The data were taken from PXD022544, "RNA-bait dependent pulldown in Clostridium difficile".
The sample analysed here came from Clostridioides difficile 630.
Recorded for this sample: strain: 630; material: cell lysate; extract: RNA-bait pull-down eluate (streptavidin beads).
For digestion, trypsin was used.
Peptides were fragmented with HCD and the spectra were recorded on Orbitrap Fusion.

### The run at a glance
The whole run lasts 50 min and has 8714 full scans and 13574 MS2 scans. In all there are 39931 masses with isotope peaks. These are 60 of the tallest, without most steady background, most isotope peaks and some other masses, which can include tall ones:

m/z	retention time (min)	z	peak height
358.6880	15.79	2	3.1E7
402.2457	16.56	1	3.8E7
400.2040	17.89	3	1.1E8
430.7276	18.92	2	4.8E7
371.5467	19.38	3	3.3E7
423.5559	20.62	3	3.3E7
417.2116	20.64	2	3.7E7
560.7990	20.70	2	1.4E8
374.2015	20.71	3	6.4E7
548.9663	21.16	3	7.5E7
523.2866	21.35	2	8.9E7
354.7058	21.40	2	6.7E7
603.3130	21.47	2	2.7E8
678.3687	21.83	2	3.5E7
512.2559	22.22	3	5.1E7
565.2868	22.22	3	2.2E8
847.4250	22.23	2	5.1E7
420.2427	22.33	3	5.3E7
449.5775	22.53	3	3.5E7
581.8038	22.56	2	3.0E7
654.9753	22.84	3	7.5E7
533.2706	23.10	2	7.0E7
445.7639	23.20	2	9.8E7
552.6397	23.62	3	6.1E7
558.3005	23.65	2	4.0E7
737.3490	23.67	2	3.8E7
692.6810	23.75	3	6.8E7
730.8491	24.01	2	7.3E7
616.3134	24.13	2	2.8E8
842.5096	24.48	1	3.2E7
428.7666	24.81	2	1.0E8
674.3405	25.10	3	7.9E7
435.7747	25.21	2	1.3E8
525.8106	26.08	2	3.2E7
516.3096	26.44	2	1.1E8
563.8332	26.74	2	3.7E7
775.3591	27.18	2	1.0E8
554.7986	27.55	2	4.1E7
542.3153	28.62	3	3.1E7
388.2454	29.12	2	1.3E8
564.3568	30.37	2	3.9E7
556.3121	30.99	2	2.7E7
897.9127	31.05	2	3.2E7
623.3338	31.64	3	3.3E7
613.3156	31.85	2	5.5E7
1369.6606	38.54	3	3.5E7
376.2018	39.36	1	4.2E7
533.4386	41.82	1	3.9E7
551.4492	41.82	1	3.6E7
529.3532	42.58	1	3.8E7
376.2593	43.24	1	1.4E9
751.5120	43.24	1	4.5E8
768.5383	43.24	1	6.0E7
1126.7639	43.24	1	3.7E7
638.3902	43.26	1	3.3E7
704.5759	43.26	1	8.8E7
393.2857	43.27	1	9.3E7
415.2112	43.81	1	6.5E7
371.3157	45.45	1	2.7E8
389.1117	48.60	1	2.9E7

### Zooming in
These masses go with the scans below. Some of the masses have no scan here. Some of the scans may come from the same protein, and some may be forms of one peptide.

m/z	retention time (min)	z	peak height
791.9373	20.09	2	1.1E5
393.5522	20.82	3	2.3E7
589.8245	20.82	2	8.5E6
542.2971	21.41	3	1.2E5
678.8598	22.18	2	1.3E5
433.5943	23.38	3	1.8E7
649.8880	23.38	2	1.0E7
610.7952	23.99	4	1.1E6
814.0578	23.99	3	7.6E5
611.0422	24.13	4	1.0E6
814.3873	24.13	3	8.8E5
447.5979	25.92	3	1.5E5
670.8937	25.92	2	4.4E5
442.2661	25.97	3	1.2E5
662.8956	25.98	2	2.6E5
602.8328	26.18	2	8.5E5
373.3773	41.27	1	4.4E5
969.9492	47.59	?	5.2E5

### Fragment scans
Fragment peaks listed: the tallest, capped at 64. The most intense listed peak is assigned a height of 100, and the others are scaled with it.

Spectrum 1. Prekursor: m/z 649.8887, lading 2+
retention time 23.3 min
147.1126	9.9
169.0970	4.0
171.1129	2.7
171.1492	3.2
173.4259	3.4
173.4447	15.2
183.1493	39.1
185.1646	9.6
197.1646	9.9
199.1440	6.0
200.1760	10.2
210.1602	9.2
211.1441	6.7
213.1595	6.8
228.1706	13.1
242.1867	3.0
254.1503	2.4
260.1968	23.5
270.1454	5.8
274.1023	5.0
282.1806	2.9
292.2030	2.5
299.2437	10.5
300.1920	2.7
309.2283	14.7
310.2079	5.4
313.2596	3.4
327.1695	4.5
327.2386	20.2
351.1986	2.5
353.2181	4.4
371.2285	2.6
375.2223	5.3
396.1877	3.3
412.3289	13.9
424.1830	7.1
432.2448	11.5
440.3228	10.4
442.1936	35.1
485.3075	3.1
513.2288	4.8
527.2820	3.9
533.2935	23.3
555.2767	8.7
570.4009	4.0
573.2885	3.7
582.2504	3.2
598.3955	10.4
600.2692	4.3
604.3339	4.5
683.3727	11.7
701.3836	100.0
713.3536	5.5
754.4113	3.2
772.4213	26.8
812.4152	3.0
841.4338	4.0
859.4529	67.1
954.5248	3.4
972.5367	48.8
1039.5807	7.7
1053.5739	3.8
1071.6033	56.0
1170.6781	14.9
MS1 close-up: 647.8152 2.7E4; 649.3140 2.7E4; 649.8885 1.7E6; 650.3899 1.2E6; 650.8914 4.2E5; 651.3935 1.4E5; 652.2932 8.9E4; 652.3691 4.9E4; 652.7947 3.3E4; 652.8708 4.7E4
Leading candidate: KVVISAPATGDLK (very strong, 99%)
Ion assignments:
ion	m/z
y1+	147.1126
internal AP	169.0970
internal VV-CO	171.1492
internal VI-CO	185.1646
internal VV	199.1440
a2+	200.1760
b2-H2O+	210.1602
b2-NH3+	211.1441
internal VI	213.1595
b2+	228.1706
y2-H2O+	242.1867
y2+	260.1968
internal PAT	270.1454
internal TGD	274.1023
internal VIS-H2O	282.1806
a3+	299.2437
internal VIS	300.1920
b3-H2O+	309.2283
internal SAPA	327.1695
b3+	327.2386
y7++	351.1986
internal VISA	371.2285
y3+	375.2223
a4+	412.3289
y4+	432.2448
b4+	440.3228
internal PATGD	442.1936
y5+	533.2935
internal PATGDL	555.2767
a6+	570.4009
b6+	598.3955
y6+	604.3339
y7-H2O+	683.3727
y7+	701.3836
y8-H2O+	754.4113
y8+	772.4213
y9-H2O+	841.4338
y9+	859.4529
y10-H2O+	954.5248
y10+	972.5367
b11+	1039.5807
y11+	1071.6033
y12+	1170.6781

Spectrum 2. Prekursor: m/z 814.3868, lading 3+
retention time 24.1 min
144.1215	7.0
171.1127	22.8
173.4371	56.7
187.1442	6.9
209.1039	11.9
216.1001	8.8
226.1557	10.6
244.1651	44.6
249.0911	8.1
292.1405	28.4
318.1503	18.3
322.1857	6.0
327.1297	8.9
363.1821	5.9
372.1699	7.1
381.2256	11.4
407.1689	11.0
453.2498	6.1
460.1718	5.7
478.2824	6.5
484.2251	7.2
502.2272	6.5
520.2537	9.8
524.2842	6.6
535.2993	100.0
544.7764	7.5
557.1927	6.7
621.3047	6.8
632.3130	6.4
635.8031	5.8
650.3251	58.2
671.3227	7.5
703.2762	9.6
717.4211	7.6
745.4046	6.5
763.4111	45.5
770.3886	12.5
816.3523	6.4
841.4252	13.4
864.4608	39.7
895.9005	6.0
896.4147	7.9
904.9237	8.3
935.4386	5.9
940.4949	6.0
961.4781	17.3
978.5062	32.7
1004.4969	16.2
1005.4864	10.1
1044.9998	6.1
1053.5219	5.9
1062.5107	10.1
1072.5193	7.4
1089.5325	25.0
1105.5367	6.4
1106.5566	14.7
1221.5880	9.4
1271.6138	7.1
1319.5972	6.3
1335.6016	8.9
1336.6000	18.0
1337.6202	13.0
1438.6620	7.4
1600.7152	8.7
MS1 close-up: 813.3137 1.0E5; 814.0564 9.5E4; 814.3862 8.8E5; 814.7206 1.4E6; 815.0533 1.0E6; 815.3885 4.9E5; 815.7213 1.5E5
Leading candidate: GLM(+15.99)TTIHAYTN(+0.98)DQNTLDGPHPK (very strong, 98%)
Ion assignments:
ion	m/z
b2+	171.1127
internal HA	209.1039
internal NT	216.1001
y2-H2O+	226.1557
y2+	244.1651
internal M(+15.99)T	249.0911
internal GPH	292.1405
b3+	318.1503
internal IHA	322.1857
internal HAY	372.1699
y3+	381.2256
internal DGPH	407.1689
internal TTIH	453.2498
internal TN(+0.98)DQ	460.1718
y4+	478.2824
b5-H2O+	502.2272
b5+	520.2537
y5+	535.2993
y10-H2O++	544.7764
y6-H2O+	632.3130
y6+	650.3251
y7-H2O+	745.4046
y7+	763.4111
b7+	770.3886
b8+	841.4252
y8+	864.4608
y16-H2O++	895.9005
b16++	896.4147
y16++	904.9237
b9-CH4SO+	940.4949
y9-NH3+	961.4781
y9+	978.5062
b9+	1004.4969
y19++	1062.5107
y10-NH3+	1089.5325
b10+	1105.5367
y10+	1106.5566
y11+	1221.5880
y12-NH3+	1319.5972
b12+	1335.6016
y12+	1336.6000
y14+	1600.7152

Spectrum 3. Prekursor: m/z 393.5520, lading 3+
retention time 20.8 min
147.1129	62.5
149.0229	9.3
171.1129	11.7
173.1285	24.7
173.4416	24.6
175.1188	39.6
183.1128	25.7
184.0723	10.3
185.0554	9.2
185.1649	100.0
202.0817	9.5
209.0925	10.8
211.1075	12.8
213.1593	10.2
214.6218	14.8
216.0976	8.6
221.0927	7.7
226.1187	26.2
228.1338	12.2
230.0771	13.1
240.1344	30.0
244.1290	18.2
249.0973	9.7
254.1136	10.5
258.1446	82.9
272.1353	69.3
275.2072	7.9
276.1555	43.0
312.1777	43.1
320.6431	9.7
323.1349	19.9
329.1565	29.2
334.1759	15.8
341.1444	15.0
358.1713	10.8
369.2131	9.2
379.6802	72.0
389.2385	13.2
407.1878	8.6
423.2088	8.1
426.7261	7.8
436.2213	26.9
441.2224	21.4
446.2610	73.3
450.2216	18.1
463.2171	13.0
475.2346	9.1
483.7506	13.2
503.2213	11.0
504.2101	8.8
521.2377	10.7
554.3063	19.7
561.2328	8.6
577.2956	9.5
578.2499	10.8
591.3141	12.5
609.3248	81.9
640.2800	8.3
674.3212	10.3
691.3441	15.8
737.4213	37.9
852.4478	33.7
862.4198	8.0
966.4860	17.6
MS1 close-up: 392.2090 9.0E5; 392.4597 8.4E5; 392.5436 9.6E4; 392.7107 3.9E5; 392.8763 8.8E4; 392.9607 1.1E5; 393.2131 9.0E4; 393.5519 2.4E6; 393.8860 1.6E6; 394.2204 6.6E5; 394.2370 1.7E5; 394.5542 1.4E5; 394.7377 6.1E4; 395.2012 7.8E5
Leading candidate: VLNDKYGIEK (very strong, 99%)
Ion assignments:
ion	m/z
y1+	147.1129
internal GI	171.1129
a2+	185.1649
internal ND-CO	202.0817
b2+	213.1593
internal YG	221.0927
internal LN	228.1338
internal ND	230.0771
internal DK	244.1290
y2-H2O+	258.1446
y2+	276.1555
internal YGI	334.1759
internal NDK	358.1713
y6++	369.2131
y3+	389.2385
y7++	426.7261
y4+	446.2610
internal YGIE	463.2171
y8-NH3++	475.2346
y8++	483.7506
internal NDKY	521.2377
y5-H2O+	591.3141
y5+	609.3248
y6+	737.4213
y7+	852.4478
y8+	966.4860

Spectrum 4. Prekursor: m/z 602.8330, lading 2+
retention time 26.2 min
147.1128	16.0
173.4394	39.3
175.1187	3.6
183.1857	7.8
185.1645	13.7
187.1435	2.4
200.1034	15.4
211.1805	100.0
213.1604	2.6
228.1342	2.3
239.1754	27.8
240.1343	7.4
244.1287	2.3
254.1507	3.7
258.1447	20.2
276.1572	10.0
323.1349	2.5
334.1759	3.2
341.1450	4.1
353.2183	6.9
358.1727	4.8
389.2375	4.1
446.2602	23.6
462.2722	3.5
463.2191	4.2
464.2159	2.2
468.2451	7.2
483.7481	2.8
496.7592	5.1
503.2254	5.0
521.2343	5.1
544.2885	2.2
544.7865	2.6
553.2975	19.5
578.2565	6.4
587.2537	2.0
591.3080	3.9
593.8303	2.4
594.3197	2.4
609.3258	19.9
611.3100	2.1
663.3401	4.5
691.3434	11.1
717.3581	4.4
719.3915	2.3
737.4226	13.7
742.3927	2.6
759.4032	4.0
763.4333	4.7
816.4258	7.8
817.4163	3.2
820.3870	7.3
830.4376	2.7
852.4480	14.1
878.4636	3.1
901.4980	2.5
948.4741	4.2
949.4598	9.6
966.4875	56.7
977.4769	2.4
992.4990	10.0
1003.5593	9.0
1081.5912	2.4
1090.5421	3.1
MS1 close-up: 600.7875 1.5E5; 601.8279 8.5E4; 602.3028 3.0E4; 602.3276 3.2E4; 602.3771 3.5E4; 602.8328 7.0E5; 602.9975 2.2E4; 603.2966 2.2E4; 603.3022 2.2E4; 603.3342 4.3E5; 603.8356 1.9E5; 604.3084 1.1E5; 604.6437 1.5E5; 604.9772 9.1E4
Leading candidate: (+26.02)-VLNDKYGIEK (very weak, 35%)
Ion assignments:
ion	m/z
y1+	147.1128
a2+	211.1805
internal LN	228.1342
b2+	239.1754
internal DK	244.1287
y2-H2O+	258.1447
y2+	276.1572
internal YGI	334.1759
b3+	353.2183
internal NDK	358.1727
y3+	389.2375
y4+	446.2602
internal KYGI	462.2722
internal YGIE	463.2191
internal DKYG	464.2159
b4+	468.2451
y8++	483.7481
internal NDKY	521.2343
y5-H2O+	591.3080
precursor-H2O++	593.8303
precursor-NH3++	594.3197
y5+	609.3258
y6+	737.4226
b6+	759.4032
b7+	816.4258
y7+	852.4480
y8-H2O+	948.4741
y8-NH3+	949.4598
y8+	966.4875

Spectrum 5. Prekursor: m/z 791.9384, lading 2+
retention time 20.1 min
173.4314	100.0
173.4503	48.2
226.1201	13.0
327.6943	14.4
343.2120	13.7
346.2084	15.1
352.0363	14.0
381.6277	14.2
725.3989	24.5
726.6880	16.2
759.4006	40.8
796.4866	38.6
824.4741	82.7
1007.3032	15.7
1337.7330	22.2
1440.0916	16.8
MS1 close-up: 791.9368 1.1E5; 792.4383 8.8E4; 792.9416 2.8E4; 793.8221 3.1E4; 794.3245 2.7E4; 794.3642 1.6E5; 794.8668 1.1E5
Leading candidate: ARAAAGNIVPNTTGAAK (weak, 60%)
Ion assignments:
ion	m/z
y4+	346.2084
b8+	725.3989
y8+	759.4006
b9+	824.4741
y15-H2O+	1337.7330

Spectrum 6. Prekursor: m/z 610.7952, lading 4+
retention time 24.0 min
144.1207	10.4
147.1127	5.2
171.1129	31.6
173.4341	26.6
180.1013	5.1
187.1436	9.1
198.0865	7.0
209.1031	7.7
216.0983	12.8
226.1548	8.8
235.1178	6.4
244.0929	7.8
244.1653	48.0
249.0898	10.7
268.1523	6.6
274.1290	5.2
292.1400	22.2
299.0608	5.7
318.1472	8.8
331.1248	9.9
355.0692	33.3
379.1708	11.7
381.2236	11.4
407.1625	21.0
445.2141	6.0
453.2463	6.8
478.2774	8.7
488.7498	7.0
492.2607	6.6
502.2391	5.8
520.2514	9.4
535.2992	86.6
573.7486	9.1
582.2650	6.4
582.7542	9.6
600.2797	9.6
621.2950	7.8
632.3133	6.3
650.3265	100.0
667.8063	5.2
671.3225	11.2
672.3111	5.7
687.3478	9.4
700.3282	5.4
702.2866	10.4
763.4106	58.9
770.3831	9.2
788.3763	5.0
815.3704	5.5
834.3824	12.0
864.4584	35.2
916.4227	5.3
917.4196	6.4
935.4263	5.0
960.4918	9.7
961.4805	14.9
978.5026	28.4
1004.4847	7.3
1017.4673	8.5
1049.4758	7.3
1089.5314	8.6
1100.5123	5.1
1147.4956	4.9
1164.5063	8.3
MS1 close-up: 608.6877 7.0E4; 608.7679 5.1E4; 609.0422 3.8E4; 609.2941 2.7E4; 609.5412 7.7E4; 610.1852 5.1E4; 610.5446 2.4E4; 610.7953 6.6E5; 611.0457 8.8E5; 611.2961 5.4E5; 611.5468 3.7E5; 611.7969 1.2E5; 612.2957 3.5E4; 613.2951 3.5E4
Compared with scan 2, the neutral mass is about 0.99 Da lighter. Shared peaks include that scan's y2+, y3+, y4+, y5+, y6+, y7+, y8+ and y9+.
Leading candidate: GLM(+15.99)TTIHAYTNDQNTLDGPHPK (very strong, 99%)
Ion assignments:
ion	m/z
y1+	147.1127
b2+	171.1129
internal TN-H2O	198.0865
internal HA	209.1031
internal TN	216.0983
y2-H2O+	226.1548
internal PH	235.1178
internal DQ	244.0929
y2+	244.1653
internal M(+15.99)T	249.0898
y5++	268.1523
internal GPH	292.1400
b3+	318.1472
internal TND	331.1248
y3+	381.2236
internal TTIH	453.2463
y4+	478.2774
b5-H2O+	502.2391
y5+	535.2992
y6-H2O+	632.3133
y6+	650.3265
b12++	667.8063
y7+	763.4106
b7+	770.3831
y8+	864.4584
y9-H2O+	960.4918
y9-NH3+	961.4805
y9+	978.5026
b9+	1004.4847
y10-NH3+	1089.5314

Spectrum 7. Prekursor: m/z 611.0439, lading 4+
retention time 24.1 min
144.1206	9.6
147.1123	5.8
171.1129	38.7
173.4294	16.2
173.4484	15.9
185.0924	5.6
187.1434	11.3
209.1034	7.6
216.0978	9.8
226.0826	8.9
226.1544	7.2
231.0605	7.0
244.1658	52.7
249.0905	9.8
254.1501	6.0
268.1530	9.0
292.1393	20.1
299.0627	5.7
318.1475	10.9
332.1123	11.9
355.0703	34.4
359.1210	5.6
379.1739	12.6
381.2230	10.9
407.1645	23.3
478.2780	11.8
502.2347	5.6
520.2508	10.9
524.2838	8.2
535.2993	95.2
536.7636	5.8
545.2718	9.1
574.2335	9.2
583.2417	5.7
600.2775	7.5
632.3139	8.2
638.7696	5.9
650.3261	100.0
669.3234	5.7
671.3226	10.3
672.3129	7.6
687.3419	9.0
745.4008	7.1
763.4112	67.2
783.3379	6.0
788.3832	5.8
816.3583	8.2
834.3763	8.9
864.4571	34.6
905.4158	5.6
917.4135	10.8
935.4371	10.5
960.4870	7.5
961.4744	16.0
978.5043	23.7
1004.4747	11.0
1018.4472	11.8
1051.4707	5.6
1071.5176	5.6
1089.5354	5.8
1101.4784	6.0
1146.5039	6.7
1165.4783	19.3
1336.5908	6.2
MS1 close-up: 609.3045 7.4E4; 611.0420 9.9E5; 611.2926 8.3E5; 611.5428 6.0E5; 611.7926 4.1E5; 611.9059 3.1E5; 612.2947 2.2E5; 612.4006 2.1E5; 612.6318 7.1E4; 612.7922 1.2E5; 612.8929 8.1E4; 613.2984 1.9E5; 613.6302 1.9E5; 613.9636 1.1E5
Leading candidate: GLM(+15.99)TTIHAYTNDQNTLDGPHPK as its M+1 isotope (moderate, 80%); else GLM(+15.99)TTIHAYTN(+0.98)DQNTLDGPHPK (very weak, 5%)
A deamidated peptide is hard to tell from a heavier isotope of the unmodified one.
Ion assignments under the best match:
ion	m/z
y1+	147.1123
b2+	171.1129
internal HA	209.1034
internal TN	216.0978
y2-H2O+	226.1544
y2+	244.1658
internal M(+15.99)T	249.0905
b3-CH4SO+	254.1501
y5++	268.1530
internal GPH	292.1393
b3+	318.1475
y3+	381.2230
internal DGPH	407.1645
y4+	478.2780
b5-H2O+	502.2347
y5+	535.2993
y10-NH3++	545.2718
y6-H2O+	632.3139
y6+	650.3261
y7-H2O+	745.4008
y7+	763.4112
y8+	864.4571
y9-H2O+	960.4870
y9-NH3+	961.4744
y9+	978.5043
y10-NH3+	1089.5354

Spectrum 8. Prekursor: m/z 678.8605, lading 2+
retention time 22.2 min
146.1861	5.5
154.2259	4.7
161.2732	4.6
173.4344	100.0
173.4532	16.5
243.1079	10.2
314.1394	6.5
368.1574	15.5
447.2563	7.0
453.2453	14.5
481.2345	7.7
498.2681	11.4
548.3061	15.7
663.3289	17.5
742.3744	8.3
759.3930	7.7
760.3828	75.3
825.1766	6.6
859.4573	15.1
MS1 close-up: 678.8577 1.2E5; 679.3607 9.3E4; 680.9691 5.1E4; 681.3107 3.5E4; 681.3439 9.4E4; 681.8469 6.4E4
Leading candidate: AAAGNIVPN(+0.98)TTGAAK (strong, 90%)
Ion assignments:
ion	m/z
internal AGN	243.1079
b5-NH3+	368.1574
y5+	447.2563
b6-NH3+	481.2345
b6+	498.2681
y6+	548.3061
y7+	663.3289
y8-H2O+	742.3744
y8+	760.3828
y9+	859.4573

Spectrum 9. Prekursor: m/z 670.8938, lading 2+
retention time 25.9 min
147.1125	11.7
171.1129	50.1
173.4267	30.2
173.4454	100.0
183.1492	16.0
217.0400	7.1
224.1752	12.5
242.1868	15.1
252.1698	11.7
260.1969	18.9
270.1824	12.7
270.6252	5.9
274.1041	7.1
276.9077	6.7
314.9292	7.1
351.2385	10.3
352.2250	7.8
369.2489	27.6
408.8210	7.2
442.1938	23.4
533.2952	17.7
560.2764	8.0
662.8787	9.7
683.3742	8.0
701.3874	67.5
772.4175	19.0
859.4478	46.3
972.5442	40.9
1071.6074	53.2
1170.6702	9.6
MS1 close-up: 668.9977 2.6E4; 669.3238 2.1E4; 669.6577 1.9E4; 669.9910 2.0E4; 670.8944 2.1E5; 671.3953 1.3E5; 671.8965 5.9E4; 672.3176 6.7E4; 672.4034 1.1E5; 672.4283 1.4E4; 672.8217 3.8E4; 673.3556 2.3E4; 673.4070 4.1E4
Relative to scan 1, this peptide measures about 42.01 Da heavier. The peaks in common include that scan's y2+, y5+, y7+, y8+, y9+, y10+, y11+ and y12+. Shifted by that mass: that scan's b2+ to 270.1824, b3+ to 369.2489.
Leading candidate: (+42.01)-KVVISAPATGDLK (strong, 90%)
Ion assignments:
ion	m/z
y1+	147.1125
b1+	171.1129
a2+	242.1868
b2-H2O+	252.1698
y2+	260.1969
b2+	270.1824
internal TGD	274.1041
b3-H2O+	351.2385
b3-NH3+	352.2250
b3+	369.2489
internal PATGD	442.1938
y5+	533.2952
y7-H2O+	683.3742
y7+	701.3874
y8+	772.4175
y9+	859.4478
y10+	972.5442
y11+	1071.6074
y12+	1170.6702

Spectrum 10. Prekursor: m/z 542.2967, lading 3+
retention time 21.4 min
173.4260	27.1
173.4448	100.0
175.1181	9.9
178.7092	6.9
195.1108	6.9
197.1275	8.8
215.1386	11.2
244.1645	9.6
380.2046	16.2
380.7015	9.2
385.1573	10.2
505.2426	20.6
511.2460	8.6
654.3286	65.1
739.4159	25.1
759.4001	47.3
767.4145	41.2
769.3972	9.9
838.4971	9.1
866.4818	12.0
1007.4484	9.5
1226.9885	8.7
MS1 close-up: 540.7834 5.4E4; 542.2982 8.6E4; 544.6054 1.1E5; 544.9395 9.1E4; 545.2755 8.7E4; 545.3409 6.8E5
Leading candidate: (+42.01)-ARAAAGNIVPNTTGAAK (very weak, 30%)
Ion assignments:
ion	m/z
y8++	380.2046
b7+	654.3286
a8+	739.4159
y8+	759.4001
b8+	767.4145
b9+	866.4818

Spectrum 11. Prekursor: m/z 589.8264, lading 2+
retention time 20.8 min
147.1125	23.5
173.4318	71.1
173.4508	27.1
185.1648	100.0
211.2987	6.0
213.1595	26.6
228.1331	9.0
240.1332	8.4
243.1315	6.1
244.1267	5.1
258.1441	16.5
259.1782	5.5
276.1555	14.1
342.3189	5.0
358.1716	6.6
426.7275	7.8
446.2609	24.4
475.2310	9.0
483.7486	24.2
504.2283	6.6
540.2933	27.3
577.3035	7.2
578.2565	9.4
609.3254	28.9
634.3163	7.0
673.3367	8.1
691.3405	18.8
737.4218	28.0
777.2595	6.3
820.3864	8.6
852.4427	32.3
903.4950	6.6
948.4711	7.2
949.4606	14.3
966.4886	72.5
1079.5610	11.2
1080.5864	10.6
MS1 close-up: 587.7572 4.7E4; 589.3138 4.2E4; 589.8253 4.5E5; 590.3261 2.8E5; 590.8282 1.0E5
The same neutral mass as scan 3, in a different charge state and at about the same time. Shared peaks include scan 3's y2+, y4+, y5+, y6+, y7+, y7++, y8+ and y8++.
Leading candidate: VLNDKYGIEK (very strong, 99%)
Ion assignments:
ion	m/z
y1+	147.1125
a2+	185.1648
b2+	213.1595
internal LN	228.1331
y2-H2O+	258.1441
y2+	276.1555
internal NDK	358.1716
y7++	426.7275
y4+	446.2609
y8-NH3++	475.2310
y8++	483.7486
y9++	540.2933
y5+	609.3254
y6+	737.4218
y7+	852.4427
b8+	903.4950
y8-H2O+	948.4711
y8-NH3+	949.4606
y8+	966.4886

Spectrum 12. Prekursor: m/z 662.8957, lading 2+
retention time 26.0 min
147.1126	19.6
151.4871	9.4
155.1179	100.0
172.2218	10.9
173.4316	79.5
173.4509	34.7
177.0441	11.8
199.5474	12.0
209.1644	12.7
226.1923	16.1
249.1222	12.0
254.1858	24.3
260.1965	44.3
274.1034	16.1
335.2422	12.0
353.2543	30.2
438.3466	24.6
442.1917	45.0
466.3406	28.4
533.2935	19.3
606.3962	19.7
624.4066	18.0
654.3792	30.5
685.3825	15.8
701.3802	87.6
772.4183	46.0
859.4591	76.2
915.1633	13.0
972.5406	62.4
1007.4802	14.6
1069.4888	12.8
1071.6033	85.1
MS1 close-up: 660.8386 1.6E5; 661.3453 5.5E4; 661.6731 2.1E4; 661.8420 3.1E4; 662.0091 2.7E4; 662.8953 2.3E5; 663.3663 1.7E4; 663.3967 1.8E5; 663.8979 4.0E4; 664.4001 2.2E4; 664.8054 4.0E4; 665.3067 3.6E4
Relative to scan 1, the neutral mass is about 26.01 Da heavier. Recurring here: that scan's y1+, y2+, y5+, y7+, y8+, y9+, y10+ and y11+. Moved by the same mass: scan 1's b2+ to 254.1858, b3+ to 353.2543, b4+ to 466.3406, b6+ to 624.4066.
Leading candidate: (+26.02)-KVVISAPATGDLK (strong, 90%)
Ion assignments:
ion	m/z
y1+	147.1126
b1+	155.1179
a2+	226.1923
b2+	254.1858
y2+	260.1965
internal TGD	274.1034
b3-H2O+	335.2422
b3+	353.2543
a4+	438.3466
internal PATGD	442.1917
b4+	466.3406
y5+	533.2935
b6-H2O+	606.3962
b6+	624.4066
precursor-NH3++	654.3792
y7+	701.3802
y8+	772.4183
y9+	859.4591
y10+	972.5406
y11+	1071.6033

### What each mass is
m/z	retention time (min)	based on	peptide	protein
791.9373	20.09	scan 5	ARAAAGNIVPNTTGAAK (uncertain)	gapA, if the peptide is right
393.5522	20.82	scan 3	VLNDKYGIEK	gapA
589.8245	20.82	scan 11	VLNDKYGIEK	gapA
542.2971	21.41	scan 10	(+42.01)-ARAAAGNIVPNTTGAAK (only a guess)	gapA, if the peptide is right
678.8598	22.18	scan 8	AAAGNIVPN(+0.98)TTGAAK	gapA
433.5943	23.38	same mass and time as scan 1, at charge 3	KVVISAPATGDLK	gapA
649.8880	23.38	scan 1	KVVISAPATGDLK	gapA
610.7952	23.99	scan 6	GLM(+15.99)TTIHAYTNDQNTLDGPHPK	gapA
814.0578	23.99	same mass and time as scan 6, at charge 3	GLM(+15.99)TTIHAYTNDQNTLDGPHPK	gapA
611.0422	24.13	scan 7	GLM(+15.99)TTIHAYTNDQNTLDGPHPK as its M+1 isotope (uncertain)	gapA
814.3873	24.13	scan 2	GLM(+15.99)TTIHAYTN(+0.98)DQNTLDGPHPK	gapA
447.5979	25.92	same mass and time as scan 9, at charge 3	(+42.01)-KVVISAPATGDLK	gapA
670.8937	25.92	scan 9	(+42.01)-KVVISAPATGDLK	gapA
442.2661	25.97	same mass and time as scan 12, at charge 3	(+26.02)-KVVISAPATGDLK	gapA
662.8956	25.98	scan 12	(+26.02)-KVVISAPATGDLK	gapA
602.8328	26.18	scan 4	(+26.02)-VLNDKYGIEK (only a guess)	gapA, if the peptide is right
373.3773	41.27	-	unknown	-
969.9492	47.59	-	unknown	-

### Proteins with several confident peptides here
- Scans 1, 2, 3, 6, 7, 8, 9, 11 and 12: 4 peptides of Glyceraldehyde-3-phosphate dehydrogenase (gapA, Q181T9). These scans cover residues 116-128, 162-193 and 201-215 of its 335 residues. Scans 4, 5 and 10 may belong here too.